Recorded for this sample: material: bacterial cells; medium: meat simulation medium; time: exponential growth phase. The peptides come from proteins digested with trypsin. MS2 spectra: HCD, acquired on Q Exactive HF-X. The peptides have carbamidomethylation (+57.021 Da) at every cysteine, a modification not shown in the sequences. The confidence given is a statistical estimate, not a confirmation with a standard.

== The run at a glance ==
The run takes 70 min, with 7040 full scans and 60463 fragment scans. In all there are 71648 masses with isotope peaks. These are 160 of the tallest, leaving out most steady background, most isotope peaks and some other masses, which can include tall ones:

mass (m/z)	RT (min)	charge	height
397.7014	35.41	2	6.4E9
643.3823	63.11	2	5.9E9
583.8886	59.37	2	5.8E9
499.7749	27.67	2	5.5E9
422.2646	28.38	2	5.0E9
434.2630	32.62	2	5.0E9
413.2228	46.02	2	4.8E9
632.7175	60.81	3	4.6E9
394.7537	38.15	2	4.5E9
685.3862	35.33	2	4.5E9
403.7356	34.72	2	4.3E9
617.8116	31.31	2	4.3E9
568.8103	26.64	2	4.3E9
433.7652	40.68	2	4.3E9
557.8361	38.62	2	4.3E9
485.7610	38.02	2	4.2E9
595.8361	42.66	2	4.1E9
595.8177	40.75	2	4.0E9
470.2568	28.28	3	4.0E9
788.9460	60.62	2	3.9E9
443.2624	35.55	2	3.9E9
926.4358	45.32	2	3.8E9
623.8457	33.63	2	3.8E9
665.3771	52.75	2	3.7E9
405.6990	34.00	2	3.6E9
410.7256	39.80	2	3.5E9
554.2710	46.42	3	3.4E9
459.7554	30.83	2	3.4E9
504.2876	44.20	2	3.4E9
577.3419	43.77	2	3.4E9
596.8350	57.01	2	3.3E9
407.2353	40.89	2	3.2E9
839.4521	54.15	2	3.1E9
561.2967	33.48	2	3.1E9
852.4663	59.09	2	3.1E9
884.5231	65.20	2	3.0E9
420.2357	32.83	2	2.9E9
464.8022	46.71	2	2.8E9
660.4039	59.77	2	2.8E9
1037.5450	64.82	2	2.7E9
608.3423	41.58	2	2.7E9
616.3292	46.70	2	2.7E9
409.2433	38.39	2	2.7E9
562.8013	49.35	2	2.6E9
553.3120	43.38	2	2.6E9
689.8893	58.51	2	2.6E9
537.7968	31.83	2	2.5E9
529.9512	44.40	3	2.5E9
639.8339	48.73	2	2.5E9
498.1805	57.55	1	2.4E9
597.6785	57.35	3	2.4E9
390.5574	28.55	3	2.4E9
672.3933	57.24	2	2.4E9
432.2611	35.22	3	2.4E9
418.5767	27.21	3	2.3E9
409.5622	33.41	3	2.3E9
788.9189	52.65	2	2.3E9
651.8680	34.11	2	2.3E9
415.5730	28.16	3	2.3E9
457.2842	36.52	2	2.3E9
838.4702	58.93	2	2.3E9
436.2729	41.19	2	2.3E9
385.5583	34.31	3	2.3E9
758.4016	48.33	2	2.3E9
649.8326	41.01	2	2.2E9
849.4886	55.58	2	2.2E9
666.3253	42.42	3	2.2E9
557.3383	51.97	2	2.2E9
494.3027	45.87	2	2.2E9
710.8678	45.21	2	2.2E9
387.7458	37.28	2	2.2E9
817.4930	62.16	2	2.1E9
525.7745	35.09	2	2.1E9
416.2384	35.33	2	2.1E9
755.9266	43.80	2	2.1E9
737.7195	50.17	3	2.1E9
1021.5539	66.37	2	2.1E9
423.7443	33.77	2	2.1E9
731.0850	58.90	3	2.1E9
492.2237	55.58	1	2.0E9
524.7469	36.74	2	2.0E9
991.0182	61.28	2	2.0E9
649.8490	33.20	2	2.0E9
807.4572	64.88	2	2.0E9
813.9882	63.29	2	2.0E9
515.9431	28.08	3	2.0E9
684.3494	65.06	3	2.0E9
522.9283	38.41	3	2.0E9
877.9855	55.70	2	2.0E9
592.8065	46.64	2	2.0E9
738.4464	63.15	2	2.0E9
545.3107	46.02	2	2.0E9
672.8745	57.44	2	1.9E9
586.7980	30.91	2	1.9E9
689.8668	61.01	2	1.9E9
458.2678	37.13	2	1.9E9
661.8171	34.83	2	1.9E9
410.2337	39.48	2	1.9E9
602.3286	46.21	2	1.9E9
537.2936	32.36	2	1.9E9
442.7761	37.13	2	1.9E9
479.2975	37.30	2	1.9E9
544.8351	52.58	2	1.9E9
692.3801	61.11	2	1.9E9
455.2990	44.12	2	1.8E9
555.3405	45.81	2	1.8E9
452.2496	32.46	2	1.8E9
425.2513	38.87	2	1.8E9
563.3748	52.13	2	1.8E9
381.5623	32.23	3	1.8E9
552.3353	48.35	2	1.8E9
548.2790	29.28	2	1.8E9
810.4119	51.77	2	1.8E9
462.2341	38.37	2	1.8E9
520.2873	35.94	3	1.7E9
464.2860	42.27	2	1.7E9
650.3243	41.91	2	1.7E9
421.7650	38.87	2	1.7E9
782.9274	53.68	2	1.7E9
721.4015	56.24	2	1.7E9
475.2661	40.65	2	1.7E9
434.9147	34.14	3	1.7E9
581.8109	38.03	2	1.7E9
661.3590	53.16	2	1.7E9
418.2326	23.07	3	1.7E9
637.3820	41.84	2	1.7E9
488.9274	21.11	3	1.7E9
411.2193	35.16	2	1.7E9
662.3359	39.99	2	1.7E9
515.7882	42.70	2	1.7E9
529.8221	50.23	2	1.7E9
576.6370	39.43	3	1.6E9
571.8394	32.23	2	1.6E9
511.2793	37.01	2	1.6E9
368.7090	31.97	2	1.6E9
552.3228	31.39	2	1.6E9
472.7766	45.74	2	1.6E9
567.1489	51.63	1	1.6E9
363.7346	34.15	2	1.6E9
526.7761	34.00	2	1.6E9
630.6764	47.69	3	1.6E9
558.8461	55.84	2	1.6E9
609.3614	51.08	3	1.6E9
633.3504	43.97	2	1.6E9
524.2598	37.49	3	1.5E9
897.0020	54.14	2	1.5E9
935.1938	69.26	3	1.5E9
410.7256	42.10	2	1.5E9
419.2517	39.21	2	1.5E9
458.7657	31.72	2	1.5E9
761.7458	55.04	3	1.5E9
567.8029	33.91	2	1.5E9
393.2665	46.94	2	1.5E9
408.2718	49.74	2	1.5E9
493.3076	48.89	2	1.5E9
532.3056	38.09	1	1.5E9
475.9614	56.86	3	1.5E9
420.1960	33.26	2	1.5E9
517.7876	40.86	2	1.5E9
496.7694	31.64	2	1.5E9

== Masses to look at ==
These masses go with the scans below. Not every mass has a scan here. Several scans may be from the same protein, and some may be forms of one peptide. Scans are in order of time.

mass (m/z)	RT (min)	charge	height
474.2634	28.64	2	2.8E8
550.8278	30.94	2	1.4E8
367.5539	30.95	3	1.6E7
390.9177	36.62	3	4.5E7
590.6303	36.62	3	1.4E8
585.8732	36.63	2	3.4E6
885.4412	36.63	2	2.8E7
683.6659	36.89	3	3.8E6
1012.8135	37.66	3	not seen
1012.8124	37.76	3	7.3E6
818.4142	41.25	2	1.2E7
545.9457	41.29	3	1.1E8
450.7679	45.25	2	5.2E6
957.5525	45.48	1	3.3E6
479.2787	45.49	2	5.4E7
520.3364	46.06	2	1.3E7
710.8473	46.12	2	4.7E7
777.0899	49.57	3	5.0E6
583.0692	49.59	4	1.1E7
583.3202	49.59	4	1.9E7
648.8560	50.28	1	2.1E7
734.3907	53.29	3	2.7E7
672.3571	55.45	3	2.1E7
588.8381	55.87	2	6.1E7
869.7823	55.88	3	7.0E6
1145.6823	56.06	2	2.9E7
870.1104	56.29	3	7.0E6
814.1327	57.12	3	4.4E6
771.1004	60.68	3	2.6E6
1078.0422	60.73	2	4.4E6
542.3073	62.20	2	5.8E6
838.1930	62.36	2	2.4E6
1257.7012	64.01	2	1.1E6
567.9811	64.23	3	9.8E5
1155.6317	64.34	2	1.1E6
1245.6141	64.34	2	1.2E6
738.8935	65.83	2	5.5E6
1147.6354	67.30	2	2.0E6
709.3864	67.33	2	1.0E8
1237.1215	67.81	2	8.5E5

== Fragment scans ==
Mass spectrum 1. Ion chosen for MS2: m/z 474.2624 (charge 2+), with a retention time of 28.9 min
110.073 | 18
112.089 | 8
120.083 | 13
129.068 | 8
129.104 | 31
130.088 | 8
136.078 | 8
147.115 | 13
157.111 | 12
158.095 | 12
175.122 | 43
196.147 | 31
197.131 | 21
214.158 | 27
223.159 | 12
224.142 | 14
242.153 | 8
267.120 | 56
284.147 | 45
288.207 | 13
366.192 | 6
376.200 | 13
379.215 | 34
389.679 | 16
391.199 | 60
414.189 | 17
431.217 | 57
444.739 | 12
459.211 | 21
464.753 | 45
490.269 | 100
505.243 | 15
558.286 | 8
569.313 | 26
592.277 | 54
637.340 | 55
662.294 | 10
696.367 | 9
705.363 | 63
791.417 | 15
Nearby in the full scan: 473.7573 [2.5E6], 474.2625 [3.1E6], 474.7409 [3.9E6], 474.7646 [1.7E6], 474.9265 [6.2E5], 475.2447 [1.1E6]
Peak annotations:
120.083,imm F
158.095,y(1)-17
175.122,y(1)
379.215,y(3)
569.313,b(5)
791.417,y(7)
Top hit: RPVTDGFR
Match confidence: 90%

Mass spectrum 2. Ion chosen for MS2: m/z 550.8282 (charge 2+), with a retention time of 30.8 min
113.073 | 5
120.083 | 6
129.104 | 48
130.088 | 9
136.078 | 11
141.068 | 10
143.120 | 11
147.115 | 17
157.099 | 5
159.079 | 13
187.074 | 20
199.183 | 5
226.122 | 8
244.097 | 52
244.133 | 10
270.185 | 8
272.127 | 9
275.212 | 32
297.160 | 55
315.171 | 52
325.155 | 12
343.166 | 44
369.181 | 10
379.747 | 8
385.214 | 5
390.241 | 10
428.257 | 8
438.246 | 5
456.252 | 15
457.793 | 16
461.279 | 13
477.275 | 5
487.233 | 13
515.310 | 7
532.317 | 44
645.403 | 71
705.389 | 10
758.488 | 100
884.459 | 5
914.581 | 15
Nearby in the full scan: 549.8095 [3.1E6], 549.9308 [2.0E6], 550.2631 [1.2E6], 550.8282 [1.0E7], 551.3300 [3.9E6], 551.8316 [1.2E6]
Peak annotations:
129.104,y(1)-18
130.088,y(1)-17
147.115,y(1)
157.099,int(GV)
159.079,a(2)
187.074,b(2)
244.097,b(3)
244.133,int(DK)
270.185,int(GVI)
272.127,int(DGV)
275.212,y(2)
315.171,a(4)
325.155,b(4)-18
343.166,b(4)
379.747,y(7)^2
385.214,int(DGVI)
390.241,y(3)
428.257,a(5)
456.252,b(5)
457.793,y(9)^2
461.279,y(4)
515.310,y(10)^2
532.317,y(5)
645.403,y(6)
758.488,y(7)
914.581,y(9)
Top hit: ADGVIIAADKK
Match confidence: 99%

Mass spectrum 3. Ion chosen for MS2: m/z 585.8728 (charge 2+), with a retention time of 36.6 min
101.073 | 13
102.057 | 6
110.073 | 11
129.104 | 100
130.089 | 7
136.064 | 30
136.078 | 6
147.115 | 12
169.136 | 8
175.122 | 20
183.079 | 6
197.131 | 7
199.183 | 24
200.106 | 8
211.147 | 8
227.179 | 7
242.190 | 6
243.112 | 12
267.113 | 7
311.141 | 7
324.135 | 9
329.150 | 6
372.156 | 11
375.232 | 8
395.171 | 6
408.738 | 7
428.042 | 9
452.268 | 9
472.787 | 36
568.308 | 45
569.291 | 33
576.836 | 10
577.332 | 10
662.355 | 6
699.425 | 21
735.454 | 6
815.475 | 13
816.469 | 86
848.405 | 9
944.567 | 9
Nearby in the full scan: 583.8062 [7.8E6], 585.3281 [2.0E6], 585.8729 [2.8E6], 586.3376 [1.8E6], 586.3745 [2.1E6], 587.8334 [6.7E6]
Peak annotations:
175.122,y(1)
199.183,a(2)
227.179,b(2)
408.738,y(8)^2
472.787,y(9)^2
816.469,y(8)
944.567,y(9)
Top hit: LIKPSGISVTR
Match confidence: 90%

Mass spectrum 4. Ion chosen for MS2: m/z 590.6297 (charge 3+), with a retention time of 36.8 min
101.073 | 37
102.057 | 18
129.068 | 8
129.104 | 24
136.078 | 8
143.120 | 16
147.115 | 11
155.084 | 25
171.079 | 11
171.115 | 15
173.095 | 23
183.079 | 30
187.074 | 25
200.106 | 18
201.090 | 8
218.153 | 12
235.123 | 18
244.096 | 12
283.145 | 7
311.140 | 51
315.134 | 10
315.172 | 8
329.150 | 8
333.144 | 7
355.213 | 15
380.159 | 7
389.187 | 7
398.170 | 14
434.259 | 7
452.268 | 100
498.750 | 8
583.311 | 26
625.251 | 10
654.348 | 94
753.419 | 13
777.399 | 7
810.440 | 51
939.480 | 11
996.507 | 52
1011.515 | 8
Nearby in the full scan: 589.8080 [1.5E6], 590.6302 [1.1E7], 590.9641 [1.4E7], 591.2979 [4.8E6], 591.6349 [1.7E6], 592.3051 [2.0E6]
Peak annotations:
101.073,imm Q
102.057,a(1)
129.104,y(1)-18
143.120,int(GI-28)
147.115,y(1)
171.115,int(GI)
173.095,a(2)
183.079,b(2)-18
187.074,int(GE)
200.106,int(AQ)
201.090,b(2)
218.153,y(2)
235.123,int(PH)
244.096,int(GEG)
311.140,b(3)-18
329.150,b(3)
333.144,int(SSTG)
355.213,y(3)
398.170,b(4)-18
434.259,y(4)-18
452.268,y(4)
583.311,y(5)
654.348,y(6)
753.419,y(7)
810.440,y(8)
939.480,y(9)
996.507,y(10)
Top hit: EAQSSTGIGEGVAMPHAK
Match confidence: 99%

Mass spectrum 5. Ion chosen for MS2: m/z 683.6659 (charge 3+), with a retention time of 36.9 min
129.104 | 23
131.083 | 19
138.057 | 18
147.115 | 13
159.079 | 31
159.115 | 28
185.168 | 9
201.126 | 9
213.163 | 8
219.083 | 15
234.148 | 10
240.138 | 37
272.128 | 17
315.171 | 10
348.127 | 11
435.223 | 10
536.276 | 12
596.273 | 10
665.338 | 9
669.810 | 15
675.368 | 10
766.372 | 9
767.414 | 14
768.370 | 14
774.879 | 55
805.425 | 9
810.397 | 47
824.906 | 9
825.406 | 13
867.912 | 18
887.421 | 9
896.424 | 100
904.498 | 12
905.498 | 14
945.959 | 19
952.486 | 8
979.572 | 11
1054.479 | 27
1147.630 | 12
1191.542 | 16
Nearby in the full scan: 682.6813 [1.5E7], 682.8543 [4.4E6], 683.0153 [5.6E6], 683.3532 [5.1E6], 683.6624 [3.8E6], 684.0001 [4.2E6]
Peak annotations:
129.104,y(1)-18
131.083,a(2)
147.115,y(1)
159.079,b(2)
234.148,y(2)
240.138,b(3)-18
272.128,int(VGD)
315.171,b(4)
435.223,y(4)
536.276,y(5)
596.273,y(12)^2
669.810,y(13)^2
766.372,y(7)
774.879,y(15)^2
810.397,y(16)^2
867.912,y(17)^2
887.421,y(18)-18^2
896.424,y(18)^2
945.959,y(19)^2
1054.479,y(11)
1191.542,y(12)
Top hit: ASVGDAPIFHGSGSTETSNSK
Match confidence: 99%

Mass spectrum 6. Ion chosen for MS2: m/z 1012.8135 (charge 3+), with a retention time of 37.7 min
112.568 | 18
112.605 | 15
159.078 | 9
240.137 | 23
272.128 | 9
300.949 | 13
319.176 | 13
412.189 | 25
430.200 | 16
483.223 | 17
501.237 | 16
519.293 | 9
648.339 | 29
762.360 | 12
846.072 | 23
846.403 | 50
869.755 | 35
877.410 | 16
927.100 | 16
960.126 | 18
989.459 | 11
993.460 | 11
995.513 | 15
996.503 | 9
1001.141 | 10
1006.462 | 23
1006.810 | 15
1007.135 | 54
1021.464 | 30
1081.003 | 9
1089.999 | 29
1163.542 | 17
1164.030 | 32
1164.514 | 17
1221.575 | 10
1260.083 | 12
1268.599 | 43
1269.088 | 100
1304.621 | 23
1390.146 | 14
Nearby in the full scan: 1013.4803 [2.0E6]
Compared with scan 5, the neutral mass is about 987.44 Da heavier. The peaks in common include scan 5's b(2). Moved by the same mass, divided by the ion's charge: scan 5's y(2) to 1221.575 (y(11) here), y(12)^2 to 1089.999 (y(21)^2 here), y(13)^2 to 1163.542 (y(22)^2 here), y(15)^2 to 1268.599 (y(24)^2 here), y(18)^2 to 1390.146 (y(27)^2 here).
Peak annotations:
159.078,b(2)
240.137,b(3)-18
272.128,int(VGD)
319.176,y(3)
412.189,b(5)-18
430.200,b(5)
483.223,b(6)-18
501.237,b(6)
519.293,y(5)
648.339,y(6)
762.360,y(14)^2
877.410,y(8)
927.100,y(27)^3
960.126,y(28)^3
995.513,b(10)
1006.462,y(9)
1006.810,precursor-18^3
1007.135,precursor-17^3
1021.464,y(20)^2
1081.003,y(21)-18^2
1089.999,y(21)^2
1163.542,y(22)^2
1221.575,y(11)
1260.083,y(24)-17^2
1268.599,y(24)^2
1390.146,y(27)^2
Top hit: ASVGDAPIFHGSGSTETSNSKENDESIGSR
Match confidence: 90%

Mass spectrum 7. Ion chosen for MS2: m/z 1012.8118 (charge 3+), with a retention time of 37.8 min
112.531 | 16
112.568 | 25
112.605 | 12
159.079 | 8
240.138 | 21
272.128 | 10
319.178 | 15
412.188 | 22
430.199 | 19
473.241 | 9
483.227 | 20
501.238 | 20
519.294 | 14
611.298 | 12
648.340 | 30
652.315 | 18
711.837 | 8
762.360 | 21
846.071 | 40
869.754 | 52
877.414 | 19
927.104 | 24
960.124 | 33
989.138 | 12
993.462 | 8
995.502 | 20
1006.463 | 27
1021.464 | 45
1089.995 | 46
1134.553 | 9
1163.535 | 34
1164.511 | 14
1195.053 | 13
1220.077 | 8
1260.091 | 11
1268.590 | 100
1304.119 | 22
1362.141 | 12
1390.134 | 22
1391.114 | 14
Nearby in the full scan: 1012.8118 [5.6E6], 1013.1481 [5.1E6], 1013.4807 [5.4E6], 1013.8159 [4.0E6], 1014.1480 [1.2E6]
The same precursor as scan 6 and at about the same time. The peaks in common include scan 6's y(14)^2, y(20)^2, y(21)^2, y(22)^2, y(24)^2, y(27)^2, y(27)^3 and y(28)^3.
Peak annotations:
159.079,b(2)
240.138,b(3)-18
272.128,int(VGD)
319.178,y(3)
412.188,b(5)-18
430.199,b(5)
473.241,a(6)
483.227,b(6)-18
501.238,b(6)
519.294,y(5)
611.298,y(11)^2
648.340,y(6)
711.837,y(13)^2
762.360,y(14)^2
877.414,y(8)
927.104,y(27)^3
960.124,y(28)^3
989.138,y(29)^3
995.502,b(10)
1006.463,y(9)
1021.464,y(20)^2
1089.995,y(21)^2
1134.553,y(10)
1163.535,y(22)^2
1195.053,b(24)^2
1220.077,y(23)^2
1260.091,y(24)-17^2
1268.590,y(24)^2
1304.119,y(25)^2
1390.134,y(27)^2
Top hit: ASVGDAPIFHGSGSTETSNSKENDESIGSR
Match confidence: 99%

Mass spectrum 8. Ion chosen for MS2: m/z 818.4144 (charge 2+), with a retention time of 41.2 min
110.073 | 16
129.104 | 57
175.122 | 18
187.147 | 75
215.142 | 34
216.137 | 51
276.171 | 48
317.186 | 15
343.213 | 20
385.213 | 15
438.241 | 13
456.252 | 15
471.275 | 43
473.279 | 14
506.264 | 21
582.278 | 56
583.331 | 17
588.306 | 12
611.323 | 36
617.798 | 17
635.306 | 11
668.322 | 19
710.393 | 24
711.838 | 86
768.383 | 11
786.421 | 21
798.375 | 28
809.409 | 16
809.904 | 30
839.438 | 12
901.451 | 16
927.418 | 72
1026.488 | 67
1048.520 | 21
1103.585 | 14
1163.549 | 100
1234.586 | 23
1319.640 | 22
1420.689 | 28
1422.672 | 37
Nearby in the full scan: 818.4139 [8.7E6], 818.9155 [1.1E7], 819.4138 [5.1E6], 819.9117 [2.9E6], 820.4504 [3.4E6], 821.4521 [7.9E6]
Peak annotations:
175.122,y(1)
216.137,b(2)
317.186,b(3)
343.213,y(3)
456.252,b(5)-17
471.275,y(5)
473.279,b(5)
582.278,y(11)^2
588.306,b(6)
786.421,y(8)
809.409,precursor-18^2
809.904,precursor-17^2
901.451,y(9)
1048.520,y(10)
1163.549,y(11)
1319.640,y(13)
1420.689,y(14)
Top hit: SKTGVDFDSLDGAPAR
Match confidence: 99%

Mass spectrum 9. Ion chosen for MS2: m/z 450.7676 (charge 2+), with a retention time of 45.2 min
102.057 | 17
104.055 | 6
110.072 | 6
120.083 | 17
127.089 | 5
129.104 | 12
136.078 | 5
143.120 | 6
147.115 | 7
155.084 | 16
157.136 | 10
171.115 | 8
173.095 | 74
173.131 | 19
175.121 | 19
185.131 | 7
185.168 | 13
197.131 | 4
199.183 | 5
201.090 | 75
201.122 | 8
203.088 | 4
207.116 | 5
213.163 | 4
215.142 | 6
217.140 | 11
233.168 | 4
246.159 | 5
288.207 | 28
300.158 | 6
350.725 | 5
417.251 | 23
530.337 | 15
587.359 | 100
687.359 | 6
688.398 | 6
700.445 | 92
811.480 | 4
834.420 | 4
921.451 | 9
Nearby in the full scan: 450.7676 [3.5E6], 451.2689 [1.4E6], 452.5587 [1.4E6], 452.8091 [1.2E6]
Peak annotations:
102.057,imm E
143.120,int(LG-28)
171.115,int(LG)
173.095,a(2)
175.121,y(1)
201.090,b(2)
288.207,y(2)
300.158,int(ELG)
350.725,y(6)^2
417.251,y(3)
530.337,y(4)
587.359,y(5)
700.445,y(6)
811.480,y(7)-18
Top hit: AELGIEIR
Match confidence: 99%

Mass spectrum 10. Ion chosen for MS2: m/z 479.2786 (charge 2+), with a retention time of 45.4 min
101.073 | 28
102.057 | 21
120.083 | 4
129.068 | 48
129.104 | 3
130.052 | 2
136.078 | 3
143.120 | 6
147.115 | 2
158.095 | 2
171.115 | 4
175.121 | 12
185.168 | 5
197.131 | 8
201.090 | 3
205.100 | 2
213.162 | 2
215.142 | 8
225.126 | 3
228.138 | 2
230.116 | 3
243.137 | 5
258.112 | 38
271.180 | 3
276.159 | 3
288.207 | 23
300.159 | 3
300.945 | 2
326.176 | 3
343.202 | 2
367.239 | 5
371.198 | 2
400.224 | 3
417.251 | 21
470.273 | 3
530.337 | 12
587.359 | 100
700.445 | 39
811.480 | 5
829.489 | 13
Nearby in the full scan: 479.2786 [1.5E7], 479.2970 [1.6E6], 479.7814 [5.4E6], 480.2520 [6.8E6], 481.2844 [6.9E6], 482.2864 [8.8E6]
Compared with scan 9, this peptide measures about 57.02 Da heavier. Shared peaks include that scan's y(1), y(2), y(3), y(4), y(5) and y(6). Moved by the same mass: that scan's b(2) to 258.112 (b(3) here).
Peak annotations:
101.073,a(2)
102.057,imm E
129.068,b(2)
143.120,int(LG-28)
158.095,y(1)-17
171.115,int(LG)
175.121,y(1)
201.090,int(AE)
215.142,int(EL-28)
225.126,int(EL-18)
230.116,a(3)
243.137,int(EL)
258.112,b(3)
271.180,y(2)-17
288.207,y(2)
300.159,int(ELG)
343.202,a(4)
371.198,b(4)
400.224,y(3)-17
417.251,y(3)
470.273,precursor-18^2
530.337,y(4)
587.359,y(5)
700.445,y(6)
811.480,y(7)-18
829.489,y(7)
Top hit: GAELGIEIR
Match confidence: 99%

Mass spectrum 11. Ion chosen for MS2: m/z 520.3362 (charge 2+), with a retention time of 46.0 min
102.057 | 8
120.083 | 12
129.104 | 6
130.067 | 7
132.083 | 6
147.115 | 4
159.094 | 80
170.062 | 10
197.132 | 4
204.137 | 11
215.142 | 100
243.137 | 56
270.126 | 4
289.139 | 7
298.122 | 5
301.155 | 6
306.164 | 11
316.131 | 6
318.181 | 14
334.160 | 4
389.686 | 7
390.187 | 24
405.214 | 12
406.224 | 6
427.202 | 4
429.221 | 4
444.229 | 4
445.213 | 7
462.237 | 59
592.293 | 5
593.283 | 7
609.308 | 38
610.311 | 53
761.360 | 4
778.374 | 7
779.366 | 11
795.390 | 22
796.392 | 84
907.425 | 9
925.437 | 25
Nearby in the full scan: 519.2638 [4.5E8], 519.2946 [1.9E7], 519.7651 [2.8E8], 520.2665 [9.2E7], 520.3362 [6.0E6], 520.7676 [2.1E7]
Peak annotations: nothing assigned
Top hit: unassigned

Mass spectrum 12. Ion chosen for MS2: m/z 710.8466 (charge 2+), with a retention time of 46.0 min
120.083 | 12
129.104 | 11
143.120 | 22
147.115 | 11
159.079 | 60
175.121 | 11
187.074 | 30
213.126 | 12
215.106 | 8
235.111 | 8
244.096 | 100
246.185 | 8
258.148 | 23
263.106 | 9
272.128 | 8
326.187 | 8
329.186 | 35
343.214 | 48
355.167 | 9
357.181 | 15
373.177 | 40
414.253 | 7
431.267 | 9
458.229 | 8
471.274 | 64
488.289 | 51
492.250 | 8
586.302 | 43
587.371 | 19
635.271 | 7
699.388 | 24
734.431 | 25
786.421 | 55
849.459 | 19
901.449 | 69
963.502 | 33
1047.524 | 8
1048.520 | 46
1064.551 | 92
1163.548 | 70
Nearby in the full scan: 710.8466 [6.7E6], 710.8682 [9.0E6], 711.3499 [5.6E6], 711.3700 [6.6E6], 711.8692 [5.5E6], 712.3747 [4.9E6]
Against scan 8, the neutral mass is about 215.14 Da lighter. Shared peaks include that scan's y(1), y(3), y(5), y(8), y(9), y(10) and y(11). Shifted by that mass: that scan's b(5) to 258.148 (b(3) here), b(6) to 373.177 (b(4) here).
Peak annotations:
120.083,imm F
159.079,b(2)
175.121,y(1)
215.106,int(VD)
235.111,int(DF-28)
258.148,b(3)
263.106,int(DF)
272.128,int(GVD)
326.187,y(3)-17
343.214,y(3)
355.167,b(4)-18
373.177,b(4)
414.253,y(4)
471.274,y(5)
586.302,y(6)
635.271,b(6)
699.388,y(7)
786.421,y(8)
901.449,y(9)
1048.520,y(10)
1163.548,y(11)
Top hit: TGVDFDSLDGAPAR
Match confidence: 99%
Looks chimeric with: DAGITNDFVGGQVK, charge 2, m/z 710.87; its peaks: y(1) 147.115, b(2) 187.074, b(3) 244.096, y(2) 246.185, b(4) 357.181, y(4) 431.267, b(5) 458.229, y(5) 488.289, y(7) 734.431, y(8) 849.459, y(9) 963.502, y(10) 1064.551

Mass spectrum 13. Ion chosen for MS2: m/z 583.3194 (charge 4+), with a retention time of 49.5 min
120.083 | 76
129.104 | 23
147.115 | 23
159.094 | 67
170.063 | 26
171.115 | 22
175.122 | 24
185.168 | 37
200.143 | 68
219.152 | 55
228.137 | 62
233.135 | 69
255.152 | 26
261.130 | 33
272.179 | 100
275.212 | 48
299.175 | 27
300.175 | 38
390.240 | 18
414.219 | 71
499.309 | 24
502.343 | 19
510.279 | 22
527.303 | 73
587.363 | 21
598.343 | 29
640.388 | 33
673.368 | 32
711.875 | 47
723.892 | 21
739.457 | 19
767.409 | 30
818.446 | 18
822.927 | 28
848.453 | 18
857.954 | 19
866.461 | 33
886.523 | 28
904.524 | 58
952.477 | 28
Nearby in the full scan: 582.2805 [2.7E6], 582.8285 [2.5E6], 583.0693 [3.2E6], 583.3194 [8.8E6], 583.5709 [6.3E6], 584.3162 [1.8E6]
Peak annotations:
120.083,imm F
129.104,y(1)-18
147.115,y(1)
159.094,imm W
200.143,int(IN-28)
228.137,int(IN)
255.152,y(4)-18^2
272.179,a(2)
275.212,y(2)
299.175,int(NIA)
300.175,b(2)
390.240,y(3)
414.219,b(3)
499.309,a(4)
510.279,b(4)-17
527.303,b(4)
598.343,b(5)
640.388,y(5)
673.368,y(11)^2
723.892,y(12)^2
739.457,y(6)
767.409,y(13)^2
857.954,y(15)-17^2
866.461,y(15)^2
886.523,y(7)
Top hit: WINIAPTSTTETQFVLHDKK picked at isotope +1
Match confidence: 99%

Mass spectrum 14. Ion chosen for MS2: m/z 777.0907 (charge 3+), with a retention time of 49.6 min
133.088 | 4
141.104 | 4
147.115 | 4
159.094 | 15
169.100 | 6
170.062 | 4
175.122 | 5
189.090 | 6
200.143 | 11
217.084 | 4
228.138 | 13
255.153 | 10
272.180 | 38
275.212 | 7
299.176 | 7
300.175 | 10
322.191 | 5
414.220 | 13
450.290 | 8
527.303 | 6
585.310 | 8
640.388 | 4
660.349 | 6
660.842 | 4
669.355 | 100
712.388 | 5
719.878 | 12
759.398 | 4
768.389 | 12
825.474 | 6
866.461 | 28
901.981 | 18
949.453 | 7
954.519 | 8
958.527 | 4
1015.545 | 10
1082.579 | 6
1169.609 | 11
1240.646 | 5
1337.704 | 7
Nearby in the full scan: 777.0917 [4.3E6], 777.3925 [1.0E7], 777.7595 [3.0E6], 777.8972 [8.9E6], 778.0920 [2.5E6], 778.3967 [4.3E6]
Peak annotations:
147.115,y(1)
159.094,imm W
272.180,a(2)
275.212,y(2)
299.176,int(NIA)
300.175,b(2)
414.220,b(3)
527.303,b(4)
640.388,y(5)
866.461,y(15)^2
901.981,y(16)^2
958.527,y(17)^2
1015.545,y(18)^2
Top hit: WINIAPTSTTETQFVLHDKK
Match confidence: 90%
Looks chimeric with: DTPASQELFDKFR, charge 2, m/z 777.39; its peaks: y(1) 175.122, b(2) 217.084, y(2) 322.191, y(3) 450.290, y(5) 712.388, y(6) 825.474, y(7) 954.519, y(8) 1082.579, y(9) 1169.609, y(10) 1240.646, y(11) 1337.704

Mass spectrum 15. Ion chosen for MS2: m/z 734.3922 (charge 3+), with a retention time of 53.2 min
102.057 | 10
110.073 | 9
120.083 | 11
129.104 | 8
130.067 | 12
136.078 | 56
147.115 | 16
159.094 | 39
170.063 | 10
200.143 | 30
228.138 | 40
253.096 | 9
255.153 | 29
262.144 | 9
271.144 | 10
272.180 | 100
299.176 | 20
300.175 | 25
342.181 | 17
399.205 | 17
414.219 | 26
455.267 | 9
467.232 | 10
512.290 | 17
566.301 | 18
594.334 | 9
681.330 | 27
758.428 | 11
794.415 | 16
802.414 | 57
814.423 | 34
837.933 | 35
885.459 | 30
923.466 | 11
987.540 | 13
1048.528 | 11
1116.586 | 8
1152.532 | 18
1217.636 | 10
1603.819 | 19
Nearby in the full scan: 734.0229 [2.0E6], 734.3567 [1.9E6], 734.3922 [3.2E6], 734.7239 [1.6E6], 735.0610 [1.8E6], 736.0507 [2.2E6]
Against scan 14, the neutral mass is about 128.10 Da lighter. Recurring here: scan 14's b(2), b(3) and y(1). Shifted by that mass, divided by the ion's charge: that scan's y(5) to 512.290 (y(4) here), y(15)^2 to 802.414 (y(14)^2 here), y(16)^2 to 837.933 (y(15)^2 here).
Peak annotations:
102.057,imm E
110.073,imm H
120.083,imm F
129.104,y(1)-18
147.115,y(1)
159.094,imm W
200.143,int(IN-28)
228.138,int(IN)
253.096,int(HD)
262.144,y(2)
272.180,a(2)
299.176,int(NIA)
300.175,b(2)
399.205,y(3)
414.219,b(3)
512.290,y(4)
594.334,y(5)-17
758.428,y(6)
802.414,y(14)^2
837.933,y(15)^2
987.540,y(8)
1116.586,y(9)
1217.636,y(10)
1603.819,y(14)
Top hit: WINIAPTSTTETQFVLHDK
Match confidence: 99%

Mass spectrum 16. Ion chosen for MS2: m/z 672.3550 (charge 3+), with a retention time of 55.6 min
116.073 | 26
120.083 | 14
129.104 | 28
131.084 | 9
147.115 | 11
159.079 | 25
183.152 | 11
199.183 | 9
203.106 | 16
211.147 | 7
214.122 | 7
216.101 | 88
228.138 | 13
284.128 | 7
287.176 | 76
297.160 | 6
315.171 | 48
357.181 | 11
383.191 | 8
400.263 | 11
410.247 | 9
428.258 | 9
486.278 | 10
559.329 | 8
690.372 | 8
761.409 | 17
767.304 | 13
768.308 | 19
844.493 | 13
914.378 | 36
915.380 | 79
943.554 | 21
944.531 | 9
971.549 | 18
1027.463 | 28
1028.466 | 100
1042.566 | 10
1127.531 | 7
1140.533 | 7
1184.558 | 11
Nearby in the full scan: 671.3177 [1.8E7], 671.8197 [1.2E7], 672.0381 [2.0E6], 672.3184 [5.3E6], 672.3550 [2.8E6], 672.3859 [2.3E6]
Peak annotations:
120.083,imm F
147.115,y(1)
228.138,b(2)
357.181,b(3)
Top hit: LNELMNSAIAFHDAVIEK
Match confidence: 60%

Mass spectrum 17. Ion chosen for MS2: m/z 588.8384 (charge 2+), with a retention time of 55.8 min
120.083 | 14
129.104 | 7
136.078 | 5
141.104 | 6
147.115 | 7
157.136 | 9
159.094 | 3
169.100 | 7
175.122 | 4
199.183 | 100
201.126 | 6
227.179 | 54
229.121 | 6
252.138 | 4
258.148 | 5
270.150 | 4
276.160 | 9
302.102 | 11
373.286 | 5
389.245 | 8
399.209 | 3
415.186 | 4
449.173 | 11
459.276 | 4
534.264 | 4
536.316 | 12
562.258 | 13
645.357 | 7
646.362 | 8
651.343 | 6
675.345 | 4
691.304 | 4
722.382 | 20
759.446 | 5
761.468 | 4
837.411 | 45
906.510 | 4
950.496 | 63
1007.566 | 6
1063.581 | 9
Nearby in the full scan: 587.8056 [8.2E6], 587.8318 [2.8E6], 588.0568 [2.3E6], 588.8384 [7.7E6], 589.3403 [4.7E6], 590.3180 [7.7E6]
Peak annotations:
120.083,imm F
129.104,y(1)-18
147.115,y(1)
199.183,a(2)
201.126,int(ID-28)
227.179,b(2)
229.121,int(ID)
258.148,y(2)-18
276.160,y(2)
302.102,int(DAD)
389.245,y(3)
415.186,int(IDAD)
449.173,int(DADF)
536.316,y(4)
651.343,y(5)
722.382,y(6)
837.411,y(7)
950.496,y(8)
1063.581,y(9)
Top hit: LLIDADFIEK
Match confidence: 99%

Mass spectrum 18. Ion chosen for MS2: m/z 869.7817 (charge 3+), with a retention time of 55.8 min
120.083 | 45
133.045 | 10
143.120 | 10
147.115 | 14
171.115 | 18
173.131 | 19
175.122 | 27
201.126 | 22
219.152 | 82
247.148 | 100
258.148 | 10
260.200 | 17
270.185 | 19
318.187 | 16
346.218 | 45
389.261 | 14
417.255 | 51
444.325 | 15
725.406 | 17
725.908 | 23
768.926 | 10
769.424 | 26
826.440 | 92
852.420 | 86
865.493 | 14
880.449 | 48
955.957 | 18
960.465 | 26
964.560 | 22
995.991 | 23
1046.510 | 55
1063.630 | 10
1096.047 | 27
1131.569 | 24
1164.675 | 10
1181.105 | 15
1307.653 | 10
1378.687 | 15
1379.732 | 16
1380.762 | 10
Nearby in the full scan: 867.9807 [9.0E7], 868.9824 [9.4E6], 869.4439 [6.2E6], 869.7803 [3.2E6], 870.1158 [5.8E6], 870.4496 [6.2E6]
Peak annotations:
120.083,imm F
133.045,imm C(cam)
143.120,int(VA-28)
147.115,y(1)
171.115,int(VA)
173.131,int(VT-28)
201.126,int(VT)
219.152,a(2)
247.148,b(2)
260.200,y(2)
270.185,int(VVA)
346.218,b(3)
389.261,a(4)
417.255,b(4)
444.325,y(4)
880.449,y(16)^2
960.465,b(18)^2
995.991,y(18)^2
1046.510,y(19)^2
1096.047,y(20)^2
1131.569,y(21)^2
1181.105,y(22)^2
1307.653,y(11)
1378.687,y(12)
Top hit: FVVAVTACPNGIAHTYMSEDALLK
Match confidence: 99%

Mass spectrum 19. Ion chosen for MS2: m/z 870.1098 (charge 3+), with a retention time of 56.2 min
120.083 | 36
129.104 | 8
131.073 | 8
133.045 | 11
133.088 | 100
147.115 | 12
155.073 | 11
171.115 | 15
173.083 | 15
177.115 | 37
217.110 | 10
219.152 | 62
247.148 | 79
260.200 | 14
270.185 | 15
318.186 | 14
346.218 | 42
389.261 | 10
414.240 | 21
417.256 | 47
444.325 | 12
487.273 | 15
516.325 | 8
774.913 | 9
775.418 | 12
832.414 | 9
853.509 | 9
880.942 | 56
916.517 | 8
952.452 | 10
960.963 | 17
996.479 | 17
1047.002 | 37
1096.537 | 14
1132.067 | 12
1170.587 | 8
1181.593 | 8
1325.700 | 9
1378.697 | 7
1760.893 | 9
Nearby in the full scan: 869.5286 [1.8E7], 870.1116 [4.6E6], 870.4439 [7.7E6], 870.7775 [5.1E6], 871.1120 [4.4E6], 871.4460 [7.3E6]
Relative to scan 18, this peptide measures about 0.98 Da heavier. Shared peaks include that scan's b(2), b(3), b(4), y(1), y(2), y(4) and y(12). Shifted by that mass, divided by the ion's charge: scan 18's b(18)^2 to 960.963, y(16)^2 to 880.942, y(18)^2 to 996.479, y(19)^2 to 1047.002, y(20)^2 to 1096.537.
Peak annotations:
120.083,imm F
129.104,y(1)-18
133.045,imm C(cam)
147.115,y(1)
171.115,int(VA)
219.152,a(2)
247.148,b(2)
260.200,y(2)
270.185,int(VVA)
346.218,b(3)
389.261,a(4)
417.256,b(4)
444.325,y(4)
516.325,b(5)
832.414,y(15)^2
880.942,y(16)^2
952.452,b(18)-17^2
960.963,b(18)^2
996.479,y(18)^2
1047.002,y(19)^2
1096.537,y(20)^2
1132.067,y(21)^2
1170.587,y(10)
1181.593,y(22)^2
1378.697,y(12)
1760.893,y(16)
Top hit: FVVAVTACPN[+0.9840]GIAHTYMSEDALLK
Match confidence: 95%

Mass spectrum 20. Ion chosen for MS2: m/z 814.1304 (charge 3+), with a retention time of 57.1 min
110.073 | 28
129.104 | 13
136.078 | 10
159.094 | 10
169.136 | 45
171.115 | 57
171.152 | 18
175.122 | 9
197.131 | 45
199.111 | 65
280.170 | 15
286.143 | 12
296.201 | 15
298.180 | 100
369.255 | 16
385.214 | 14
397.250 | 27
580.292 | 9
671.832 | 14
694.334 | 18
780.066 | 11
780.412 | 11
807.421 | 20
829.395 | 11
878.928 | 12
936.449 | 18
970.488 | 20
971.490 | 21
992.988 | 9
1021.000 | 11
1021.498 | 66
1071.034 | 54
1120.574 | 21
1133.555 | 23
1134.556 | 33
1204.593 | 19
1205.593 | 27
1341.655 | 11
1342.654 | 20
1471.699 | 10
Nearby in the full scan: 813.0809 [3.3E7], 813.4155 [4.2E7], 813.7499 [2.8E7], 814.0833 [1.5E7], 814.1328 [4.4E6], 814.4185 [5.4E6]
Peak annotations: nothing assigned
Top hit: unknown

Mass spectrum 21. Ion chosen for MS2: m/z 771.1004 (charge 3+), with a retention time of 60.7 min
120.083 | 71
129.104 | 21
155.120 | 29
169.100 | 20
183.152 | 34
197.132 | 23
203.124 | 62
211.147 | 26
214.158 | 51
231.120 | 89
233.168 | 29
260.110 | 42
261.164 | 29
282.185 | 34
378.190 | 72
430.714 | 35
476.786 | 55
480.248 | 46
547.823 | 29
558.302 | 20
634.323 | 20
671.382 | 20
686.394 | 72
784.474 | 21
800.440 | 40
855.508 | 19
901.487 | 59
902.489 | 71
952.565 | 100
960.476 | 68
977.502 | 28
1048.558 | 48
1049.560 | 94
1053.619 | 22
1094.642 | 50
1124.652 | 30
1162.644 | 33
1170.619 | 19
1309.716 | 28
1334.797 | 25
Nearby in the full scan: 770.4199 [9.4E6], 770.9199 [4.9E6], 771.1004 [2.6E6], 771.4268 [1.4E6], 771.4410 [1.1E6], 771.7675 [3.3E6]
Peak annotations:
120.083,imm F
129.104,y(1)-18
214.158,a(2)
282.185,int(PLA)
430.714,b(8)-18^2
476.786,y(8)^2
480.248,b(9)-18^2
558.302,y(4)
634.323,b(6)-18
671.382,y(5)
784.474,y(6)
855.508,y(7)
952.565,y(8)
960.476,b(9)-17
977.502,b(9)
1053.619,y(9)
1124.652,y(10)
1170.619,b(11)-17
1334.797,y(12)
Top hit: QIAAMHPEVPLATPALLFYTK
Match confidence: 90%
Looks chimeric with: VMFLFTNPTDVVR, charge 2, m/z 769.92; its peaks: b(2) 231.120, b(3) 378.190, y(6) 686.394, y(7) 800.440, y(8) 901.487, y(9) 1048.558

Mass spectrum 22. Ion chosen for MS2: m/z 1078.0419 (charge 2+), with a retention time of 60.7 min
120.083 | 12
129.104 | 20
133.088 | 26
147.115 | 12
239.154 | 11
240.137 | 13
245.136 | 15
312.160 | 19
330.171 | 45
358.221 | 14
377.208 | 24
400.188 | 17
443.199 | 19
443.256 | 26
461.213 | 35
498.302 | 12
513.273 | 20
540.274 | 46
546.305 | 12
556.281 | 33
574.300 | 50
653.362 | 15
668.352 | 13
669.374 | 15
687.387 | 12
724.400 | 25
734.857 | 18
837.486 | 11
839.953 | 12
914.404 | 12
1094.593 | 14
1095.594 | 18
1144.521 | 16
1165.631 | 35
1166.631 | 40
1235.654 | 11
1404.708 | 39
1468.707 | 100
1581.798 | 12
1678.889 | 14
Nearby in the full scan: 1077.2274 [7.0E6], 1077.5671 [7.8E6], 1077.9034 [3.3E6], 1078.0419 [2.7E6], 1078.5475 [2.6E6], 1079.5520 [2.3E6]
Peak annotations:
129.104,y(1)-18
147.115,y(1)
245.136,int(LM)
312.160,b(3)-18
330.171,b(3)
358.221,int(LML)
443.256,b(4)
461.213,int(SELM)
546.305,a(5)
574.300,b(5)
669.374,b(6)-18
687.387,b(6)
734.857,y(13)^2
914.404,y(8)
1144.521,y(10)
1404.708,y(13)-64
1468.707,y(13)
1581.798,y(14)
Top hit: ISELMLPQVMVMDM[+15.9949]TATTK
Match confidence: 50%
Next best: ISELMLPQVMVM[+15.9949]DMTATTK (35%)

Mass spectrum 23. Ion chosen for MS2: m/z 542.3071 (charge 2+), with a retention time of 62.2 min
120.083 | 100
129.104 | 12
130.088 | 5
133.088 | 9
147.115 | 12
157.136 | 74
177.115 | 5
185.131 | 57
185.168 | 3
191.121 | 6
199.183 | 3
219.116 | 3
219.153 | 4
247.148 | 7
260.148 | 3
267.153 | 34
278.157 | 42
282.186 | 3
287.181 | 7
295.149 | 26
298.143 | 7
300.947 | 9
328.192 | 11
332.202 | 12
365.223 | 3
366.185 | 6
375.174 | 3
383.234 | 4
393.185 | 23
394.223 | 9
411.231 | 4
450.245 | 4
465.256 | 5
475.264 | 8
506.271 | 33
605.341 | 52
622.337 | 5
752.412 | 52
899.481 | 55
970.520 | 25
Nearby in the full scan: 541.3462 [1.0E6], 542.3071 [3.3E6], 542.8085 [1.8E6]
Peak annotations:
120.083,imm F
129.104,y(1)-18
130.088,y(1)-17
147.115,y(1)
157.136,a(2)
185.131,b(2)
191.121,int(AF-28)
219.116,int(AF)
219.153,int(FV-28)
247.148,int(FV)
260.148,y(2)-18
267.153,int(FF-28)
278.157,y(2)
295.149,int(FF)
328.192,int(VLD)
332.202,b(3)
366.185,int(AFF)
375.174,y(3)-18
393.185,y(3)
450.245,y(7)^2
465.256,int(AFFV)
475.264,int(FVLD)
506.271,y(4)
605.341,y(5)
752.412,y(6)
899.481,y(7)
970.520,y(8)
Top hit: LAFFVLDMK
Match confidence: 99%

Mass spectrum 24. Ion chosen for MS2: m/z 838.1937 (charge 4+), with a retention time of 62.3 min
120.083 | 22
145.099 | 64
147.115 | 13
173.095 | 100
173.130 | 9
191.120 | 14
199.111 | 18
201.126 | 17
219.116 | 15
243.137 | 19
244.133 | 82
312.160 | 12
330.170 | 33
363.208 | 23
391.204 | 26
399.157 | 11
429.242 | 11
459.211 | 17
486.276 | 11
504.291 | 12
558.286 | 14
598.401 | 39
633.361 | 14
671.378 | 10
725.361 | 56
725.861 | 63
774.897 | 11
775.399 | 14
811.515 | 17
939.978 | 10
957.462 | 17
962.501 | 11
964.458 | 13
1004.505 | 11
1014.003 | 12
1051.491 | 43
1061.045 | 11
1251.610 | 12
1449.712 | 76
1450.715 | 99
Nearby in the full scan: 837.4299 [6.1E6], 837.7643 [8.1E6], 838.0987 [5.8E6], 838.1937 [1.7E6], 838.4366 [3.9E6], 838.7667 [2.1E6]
Peak annotations:
120.083,imm F
147.115,y(1)
598.401,y(5)
811.515,y(7)
957.462,b(18)^2
1014.003,b(19)^2
Top hit: DFGGLYHVLHGTISPM[+15.9949]DGIGPEDINVPQLLK picked at isotope +1
Match confidence: 50%

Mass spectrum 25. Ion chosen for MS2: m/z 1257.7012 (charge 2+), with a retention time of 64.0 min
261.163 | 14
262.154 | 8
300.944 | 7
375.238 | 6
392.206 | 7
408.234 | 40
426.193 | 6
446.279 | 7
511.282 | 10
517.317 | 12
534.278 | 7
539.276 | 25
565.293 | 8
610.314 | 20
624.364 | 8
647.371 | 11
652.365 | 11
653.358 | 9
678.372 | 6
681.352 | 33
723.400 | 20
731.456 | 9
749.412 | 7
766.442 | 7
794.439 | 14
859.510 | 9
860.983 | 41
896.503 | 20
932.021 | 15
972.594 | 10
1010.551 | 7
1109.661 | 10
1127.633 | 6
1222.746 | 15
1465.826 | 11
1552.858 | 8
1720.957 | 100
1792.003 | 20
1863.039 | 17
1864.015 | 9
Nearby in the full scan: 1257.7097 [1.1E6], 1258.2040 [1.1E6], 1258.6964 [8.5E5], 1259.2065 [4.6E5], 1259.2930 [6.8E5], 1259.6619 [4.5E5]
Peak annotations:
261.163,b(2)
262.154,y(2)
375.238,y(3)
392.206,int(FMI)
408.234,b(3)
426.193,int(FFM)
446.279,y(4)
511.282,a(4)
517.317,y(5)
539.276,b(4)
624.364,a(5)
652.365,b(5)
723.400,b(6)
731.456,y(7)
766.442,a(7)
794.439,b(7)
859.510,y(8)
860.983,y(17)^2
896.503,y(18)^2
932.021,y(19)^2
972.594,y(9)
1109.661,y(10)
1222.746,y(11)
1465.826,y(14)
1552.858,y(15)
1720.957,y(17)
1792.003,y(18)
1863.039,y(19)
Top hit: LFFMIAAPASGADLHLQTIAALSR
Match confidence: 99%

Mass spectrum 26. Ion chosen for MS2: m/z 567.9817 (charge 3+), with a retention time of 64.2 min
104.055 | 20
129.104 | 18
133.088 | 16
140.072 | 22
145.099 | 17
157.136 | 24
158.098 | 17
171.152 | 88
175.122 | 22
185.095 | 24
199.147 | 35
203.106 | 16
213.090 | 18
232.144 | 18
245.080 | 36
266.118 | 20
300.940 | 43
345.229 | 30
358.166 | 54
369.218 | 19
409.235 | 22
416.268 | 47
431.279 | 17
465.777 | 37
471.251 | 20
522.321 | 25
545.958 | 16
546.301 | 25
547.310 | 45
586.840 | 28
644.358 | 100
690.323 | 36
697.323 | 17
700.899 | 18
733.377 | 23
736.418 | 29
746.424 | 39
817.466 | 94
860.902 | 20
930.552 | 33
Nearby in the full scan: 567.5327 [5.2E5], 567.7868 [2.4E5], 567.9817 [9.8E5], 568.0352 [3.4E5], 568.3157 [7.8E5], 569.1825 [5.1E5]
Peak annotations:
175.122,y(1)
203.106,a(2)
213.090,b(2)-18
232.144,y(2)
245.080,int(DE)
358.166,int(LDE)
409.235,y(8)^2
431.279,y(4)
465.777,y(9)^2
471.251,int(LDEL)
522.321,y(10)^2
546.301,y(5)
586.840,y(11)^2
644.358,y(12)^2
700.899,y(13)^2
736.418,y(14)^2
746.424,y(7)
817.466,y(8)
930.552,y(9)
Top hit: ETALDELIASLDKAGR
Match confidence: 99%

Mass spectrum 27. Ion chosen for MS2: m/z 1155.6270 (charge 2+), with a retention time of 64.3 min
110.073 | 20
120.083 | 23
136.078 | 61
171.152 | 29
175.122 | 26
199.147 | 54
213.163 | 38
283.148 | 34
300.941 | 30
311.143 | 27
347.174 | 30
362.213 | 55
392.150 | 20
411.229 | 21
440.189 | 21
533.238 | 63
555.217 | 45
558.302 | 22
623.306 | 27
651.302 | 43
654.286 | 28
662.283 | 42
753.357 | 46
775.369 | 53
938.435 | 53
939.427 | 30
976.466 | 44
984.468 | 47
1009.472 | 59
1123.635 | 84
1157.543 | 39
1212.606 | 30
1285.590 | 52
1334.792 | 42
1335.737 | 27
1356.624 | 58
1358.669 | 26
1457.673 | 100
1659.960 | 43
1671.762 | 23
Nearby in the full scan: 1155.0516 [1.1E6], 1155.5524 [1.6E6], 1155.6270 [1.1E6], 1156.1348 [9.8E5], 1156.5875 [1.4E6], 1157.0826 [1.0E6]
Compared with scan 21, this peptide measures about 1.04 Da lighter. The peaks in common include scan 21's y(4) and y(12). Moved by the same mass: scan 21's b(9) to 976.466.
Peak annotations:
110.073,imm H
120.083,imm F
136.078,imm Y
411.229,y(3)
558.302,y(4)
623.306,a(6)
651.302,b(6)
976.466,b(9)
1123.635,precursor-64^2
1334.792,y(12)
1659.960,y(15)
Top hit: [-17.0265]-QIAAM[+15.9949]HPEVPLATPALLFYTK
Match confidence: 90%
Looks chimeric with: VVYFEDVTAEFAYLEGEGDR, charge 2, m/z 1155.05; its peaks: y(1) 175.122, b(2) 199.147, y(3) 347.174, b(3) 362.213, y(5) 533.238, y(6) 662.283, b(6) 753.357, y(7) 775.369, y(8) 938.435, y(9) 1009.472, y(11) 1285.590, y(12) 1356.624, y(13) 1457.673

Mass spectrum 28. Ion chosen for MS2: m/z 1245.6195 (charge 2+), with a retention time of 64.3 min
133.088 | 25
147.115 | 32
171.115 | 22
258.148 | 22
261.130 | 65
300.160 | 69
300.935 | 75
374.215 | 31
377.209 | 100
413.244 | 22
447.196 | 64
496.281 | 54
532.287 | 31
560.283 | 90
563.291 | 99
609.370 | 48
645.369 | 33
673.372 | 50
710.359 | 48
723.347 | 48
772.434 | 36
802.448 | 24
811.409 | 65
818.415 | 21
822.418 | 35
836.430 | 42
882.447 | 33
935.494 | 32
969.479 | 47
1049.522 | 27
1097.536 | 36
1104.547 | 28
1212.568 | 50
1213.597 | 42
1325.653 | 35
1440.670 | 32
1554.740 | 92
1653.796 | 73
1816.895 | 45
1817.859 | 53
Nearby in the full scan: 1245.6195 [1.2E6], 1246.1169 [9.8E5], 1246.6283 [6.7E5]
Peak annotations:
147.115,y(1)
171.115,b(2)
258.148,y(2)-18
261.130,int(LM[+15.9949])
300.160,b(3)
374.215,int(LM[+15.9949]L)
377.209,y(3)
413.244,b(4)
447.196,int(GELM[+15.9949])
496.281,b(5)-64
532.287,a(5)
560.283,b(5)
563.291,y(4)
609.370,b(6)-64
645.369,a(6)
673.372,b(6)
710.359,y(5)
772.434,b(7)-64
811.409,y(6)
818.415,b(7)-18
836.430,b(7)
882.447,y(7)
935.494,b(8)
969.479,y(8)
1097.536,y(9)
1212.568,y(10)
1325.653,y(11)
1440.670,y(12)
1554.740,y(13)
1653.796,y(14)
Top hit: IGELM[+15.9949]LYVNDLDQSATFWTEK picked at isotope +1
Match confidence: 99%

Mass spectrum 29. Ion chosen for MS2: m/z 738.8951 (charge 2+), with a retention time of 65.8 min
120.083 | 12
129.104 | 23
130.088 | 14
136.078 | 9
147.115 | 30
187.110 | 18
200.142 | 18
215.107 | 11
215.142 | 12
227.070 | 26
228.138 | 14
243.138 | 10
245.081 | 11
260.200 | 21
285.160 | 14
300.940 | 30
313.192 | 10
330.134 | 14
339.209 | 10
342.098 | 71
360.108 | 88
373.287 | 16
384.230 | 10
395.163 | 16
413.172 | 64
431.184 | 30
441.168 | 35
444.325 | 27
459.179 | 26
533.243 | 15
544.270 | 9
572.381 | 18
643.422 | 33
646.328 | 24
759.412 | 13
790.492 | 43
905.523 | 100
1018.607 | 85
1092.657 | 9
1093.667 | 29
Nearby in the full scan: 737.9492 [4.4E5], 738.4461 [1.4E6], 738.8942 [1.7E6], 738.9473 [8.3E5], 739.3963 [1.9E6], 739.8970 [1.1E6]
Peak annotations:
120.083,imm F
129.104,y(1)-18
130.088,y(1)-17
147.115,y(1)
187.110,int(DV-28)
215.107,int(DV)
227.070,b(2)-18
245.081,b(2)
260.200,y(2)
313.192,int(QAL)
330.134,int(DDV)
342.098,b(3)-18
360.108,b(3)
373.287,y(3)
384.230,int(AQAL)
431.184,a(4)
441.168,b(4)-18
444.325,y(4)
459.179,b(4)
572.381,y(5)
643.422,y(6)
790.492,y(7)
905.523,y(8)
1018.607,y(9)
Top hit: EDDVLDFAQALIK
Match confidence: 99%

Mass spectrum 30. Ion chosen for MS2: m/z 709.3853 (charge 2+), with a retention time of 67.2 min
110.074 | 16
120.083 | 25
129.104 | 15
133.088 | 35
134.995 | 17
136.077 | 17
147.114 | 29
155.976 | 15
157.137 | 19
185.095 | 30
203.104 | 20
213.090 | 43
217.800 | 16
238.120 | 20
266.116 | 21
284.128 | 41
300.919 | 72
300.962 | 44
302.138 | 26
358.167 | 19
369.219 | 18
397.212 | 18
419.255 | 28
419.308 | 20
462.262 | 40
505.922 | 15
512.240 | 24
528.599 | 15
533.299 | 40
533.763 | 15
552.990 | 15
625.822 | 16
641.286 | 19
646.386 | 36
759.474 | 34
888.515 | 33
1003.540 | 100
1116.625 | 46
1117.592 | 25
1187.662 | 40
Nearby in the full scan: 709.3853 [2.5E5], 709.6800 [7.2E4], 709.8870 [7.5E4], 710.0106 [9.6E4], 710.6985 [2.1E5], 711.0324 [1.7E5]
Against scan 26, this peptide measures about 284.17 Da lighter. Moved by the same mass: scan 26's y(4) to 147.114 (y(1) here), y(7) to 462.262 (y(4) here), y(8) to 533.299 (y(5) here), y(9) to 646.386 (y(6) here).
Peak annotations:
129.104,y(1)-18
147.114,y(1)
203.104,a(2)
213.090,b(2)-18
284.128,b(3)-18
302.138,b(3)
358.167,int(LDE)
397.212,b(4)-18
462.262,y(4)
512.240,b(5)-18
533.299,y(5)
641.286,b(6)-18
646.386,y(6)
759.474,y(7)
888.515,y(8)
1003.540,y(9)
1116.625,y(10)
1187.662,y(11)
Top hit: ETALDELIASLDK
Match confidence: 99%

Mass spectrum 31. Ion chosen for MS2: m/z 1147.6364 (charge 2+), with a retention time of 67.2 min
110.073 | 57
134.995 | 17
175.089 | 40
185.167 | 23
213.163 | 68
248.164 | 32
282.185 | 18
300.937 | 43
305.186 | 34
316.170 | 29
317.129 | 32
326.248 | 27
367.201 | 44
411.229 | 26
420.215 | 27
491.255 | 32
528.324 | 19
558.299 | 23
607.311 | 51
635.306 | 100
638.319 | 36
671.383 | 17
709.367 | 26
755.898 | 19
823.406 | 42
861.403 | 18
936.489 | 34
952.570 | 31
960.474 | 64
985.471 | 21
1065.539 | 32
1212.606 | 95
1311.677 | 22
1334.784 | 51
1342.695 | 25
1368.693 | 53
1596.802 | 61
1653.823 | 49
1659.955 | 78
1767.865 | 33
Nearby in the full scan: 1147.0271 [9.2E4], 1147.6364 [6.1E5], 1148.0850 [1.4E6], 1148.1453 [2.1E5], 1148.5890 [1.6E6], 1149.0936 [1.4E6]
Compared with scan 27, this peptide measures about 15.98 Da lighter. Recurring here: scan 27's y(3), y(4), y(12) and y(15). Shifted by that mass: scan 27's b(6) to 635.306, b(9) to 960.474.
Peak annotations:
110.073,imm H
248.164,y(2)
282.185,int(PLA)
367.201,b(4)
411.229,y(3)
558.299,y(4)
607.311,a(6)
635.306,b(6)
671.383,y(5)
755.898,b(15)^2
861.403,b(8)
952.570,y(8)
960.474,b(9)
1334.784,y(12)
1342.695,b(13)
1659.955,y(15)
Top hit: [-17.0265]-QIAAMHPEVPLATPALLFYTK
Match confidence: 99%
Looks chimeric with: LVIWNGPM[+15.9949]GVFELNAFADGTK, charge 2, m/z 1148.09; its peaks: b(2) 213.163, y(3) 305.186, b(3) 326.248, y(4) 420.215, y(5) 491.255, y(6) 638.319, y(8) 823.406, y(9) 936.489, y(10) 1065.539, y(11) 1212.606, y(12) 1311.677, y(13) 1368.693

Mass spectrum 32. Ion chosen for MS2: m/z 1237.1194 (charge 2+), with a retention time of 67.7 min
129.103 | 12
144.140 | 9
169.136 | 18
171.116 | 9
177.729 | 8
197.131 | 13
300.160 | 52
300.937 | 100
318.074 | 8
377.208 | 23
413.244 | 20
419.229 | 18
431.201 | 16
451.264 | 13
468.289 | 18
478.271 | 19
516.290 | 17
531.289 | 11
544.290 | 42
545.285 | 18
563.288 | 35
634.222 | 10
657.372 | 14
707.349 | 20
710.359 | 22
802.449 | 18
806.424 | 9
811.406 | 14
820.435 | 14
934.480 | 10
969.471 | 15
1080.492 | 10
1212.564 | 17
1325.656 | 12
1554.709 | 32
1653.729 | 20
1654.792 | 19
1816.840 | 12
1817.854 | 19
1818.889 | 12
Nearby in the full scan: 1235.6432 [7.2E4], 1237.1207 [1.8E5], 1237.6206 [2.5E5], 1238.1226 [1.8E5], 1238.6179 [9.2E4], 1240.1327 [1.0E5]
Peak annotations:
129.103,y(1)-18
171.116,b(2)
300.160,b(3)
377.208,y(3)
413.244,b(4)
431.201,int(GELM)
516.290,a(5)
544.290,b(5)
545.285,y(4)-18
563.288,y(4)
657.372,b(6)
710.359,y(5)
811.406,y(6)
820.435,b(7)
969.471,y(8)
1212.564,y(10)
1325.656,y(11)
1554.709,y(13)
1816.840,y(15)
1817.854,y(15) M+1
Top hit: IGELMLYVNDLDQSATFWTEK
Match confidence: 99%

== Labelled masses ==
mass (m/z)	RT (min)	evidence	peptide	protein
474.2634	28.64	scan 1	RPVTDGFR	PTS fructose transporter subunit IIC (A0A291BZ62)
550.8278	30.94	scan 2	ADGVIIAADKK	PTS fructose transporter subunit IIC (A0A291BZ62)
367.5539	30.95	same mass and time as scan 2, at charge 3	ADGVIIAADKK	PTS fructose transporter subunit IIC (A0A291BZ62)
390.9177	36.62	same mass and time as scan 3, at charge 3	LIKPSGISVTR	recR
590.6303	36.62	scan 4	EAQSSTGIGEGVAMPHAK	PTS fructose transporter subunit IIC (A0A291BZ62)
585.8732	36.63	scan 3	LIKPSGISVTR	recR
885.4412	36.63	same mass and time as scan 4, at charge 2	EAQSSTGIGEGVAMPHAK	PTS fructose transporter subunit IIC (A0A291BZ62)
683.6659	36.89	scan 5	ASVGDAPIFHGSGSTETSNSK	PTS fructose transporter subunit IIC (A0A291BZ62)
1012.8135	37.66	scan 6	ASVGDAPIFHGSGSTETSNSKENDESIGSR	PTS fructose transporter subunit IIC (A0A291BZ62)
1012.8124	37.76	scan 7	ASVGDAPIFHGSGSTETSNSKENDESIGSR	PTS fructose transporter subunit IIC (A0A291BZ62)
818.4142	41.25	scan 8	SKTGVDFDSLDGAPAR	PTS fructose transporter subunit IIC (A0A291BZ62)
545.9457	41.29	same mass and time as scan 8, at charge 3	SKTGVDFDSLDGAPAR	PTS fructose transporter subunit IIC (A0A291BZ62)
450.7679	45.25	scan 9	AELGIEIR	PTS fructose transporter subunit IIC (A0A291BZ62)
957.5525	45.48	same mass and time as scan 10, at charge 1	GAELGIEIR	PTS fructose transporter subunit IIC (A0A291BZ62)
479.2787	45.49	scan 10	GAELGIEIR	PTS fructose transporter subunit IIC (A0A291BZ62)
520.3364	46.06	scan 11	not assigned	-
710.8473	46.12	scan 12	TGVDFDSLDGAPAR	PTS fructose transporter subunit IIC (A0A291BZ62)
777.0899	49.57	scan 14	WINIAPTSTTETQFVLHDKK	Glyoxalase/bleomycin resistance/extradiol dioxygenase family protein (A0A1D2LUW3)
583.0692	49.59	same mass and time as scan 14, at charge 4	WINIAPTSTTETQFVLHDKK	Glyoxalase/bleomycin resistance/extradiol dioxygenase family protein (A0A1D2LUW3)
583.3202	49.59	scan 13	WINIAPTSTTETQFVLHDKK picked at isotope +1	Glyoxalase/bleomycin resistance/extradiol dioxygenase family protein (A0A1D2LUW3)
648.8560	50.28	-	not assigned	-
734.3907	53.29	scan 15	WINIAPTSTTETQFVLHDK	Glyoxalase/bleomycin resistance/extradiol dioxygenase family protein (A0A1D2LUW3)
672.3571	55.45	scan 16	LNELMNSAIAFHDAVIEK (uncertain)	mrnC, if the peptide is right
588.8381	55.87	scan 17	LLIDADFIEK	PTS fructose transporter subunit IIC (A0A291BZ62)
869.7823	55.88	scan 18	FVVAVTACPNGIAHTYMSEDALLK	PTS fructose transporter subunit IIC (A0A291BZ62)
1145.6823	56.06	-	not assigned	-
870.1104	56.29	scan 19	FVVAVTACPN[+0.9840]GIAHTYMSEDALLK	PTS fructose transporter subunit IIC (A0A291BZ62)
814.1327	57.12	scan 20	not assigned	-
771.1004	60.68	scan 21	QIAAMHPEVPLATPALLFYTK	Glyoxalase/bleomycin resistance/extradiol dioxygenase family protein (A0A1D2LUW3)
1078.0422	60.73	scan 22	ISELMLPQVMVMDM[+15.9949]TATTK (site uncertain)	PTS fructose transporter subunit IIC (A0A291BZ62)
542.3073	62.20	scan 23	LAFFVLDMK	recR
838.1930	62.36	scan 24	DFGGLYHVLHGTISPM[+15.9949]DGIGPEDINVPQLLK picked at isotope +1 (only a guess)	recR, if the peptide is right
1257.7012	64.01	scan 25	LFFMIAAPASGADLHLQTIAALSR	PTS fructose transporter subunit IIC (A0A291BZ62)
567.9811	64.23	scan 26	ETALDELIASLDKAGR	PTS fructose transporter subunit IIC (A0A291BZ62)
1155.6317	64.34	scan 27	[-17.0265]-QIAAM[+15.9949]HPEVPLATPALLFYTK	Glyoxalase/bleomycin resistance/extradiol dioxygenase family protein (A0A1D2LUW3)
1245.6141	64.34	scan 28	IGELM[+15.9949]LYVNDLDQSATFWTEK picked at isotope +1	Glyoxalase/bleomycin resistance/extradiol dioxygenase family protein (A0A1D2LUW3)
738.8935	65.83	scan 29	EDDVLDFAQALIK	recR
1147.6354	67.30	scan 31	[-17.0265]-QIAAMHPEVPLATPALLFYTK	Glyoxalase/bleomycin resistance/extradiol dioxygenase family protein (A0A1D2LUW3)
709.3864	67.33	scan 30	ETALDELIASLDK	PTS fructose transporter subunit IIC (A0A291BZ62)
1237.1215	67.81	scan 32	IGELMLYVNDLDQSATFWTEK	Glyoxalase/bleomycin resistance/extradiol dioxygenase family protein (A0A1D2LUW3)

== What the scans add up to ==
- Scans 1, 2, 4, 5, 6, 7, 8, 9, 10, 12, 17, 18, 19, 22, 25, 26 and 30: 15 peptides of PTS fructose transporter subunit IIC (CNY62_08395, A0A291BZ62). These scans cover residues 3-37, 52-69, 83-132, 169-192, 194-202, 223-233, 247-254 and 263-292 of its 628 residues.
- Scans 3, 23 and 29: 3 peptides of Recombination protein RecR (recR, A0A1D2KF78). These scans cover residues 28-49 and 159-169 of its 198 residues. Scan 24 may belong here too.
- Scans 13, 14, 15, 21, 27, 28, 31 and 32: 4 peptides of Glyoxalase/bleomycin resistance/extradiol dioxygenase family protein (CNY62_04665, A0A1D2LUW3). These scans cover residues 5-25 and 41-81 of its 124 residues.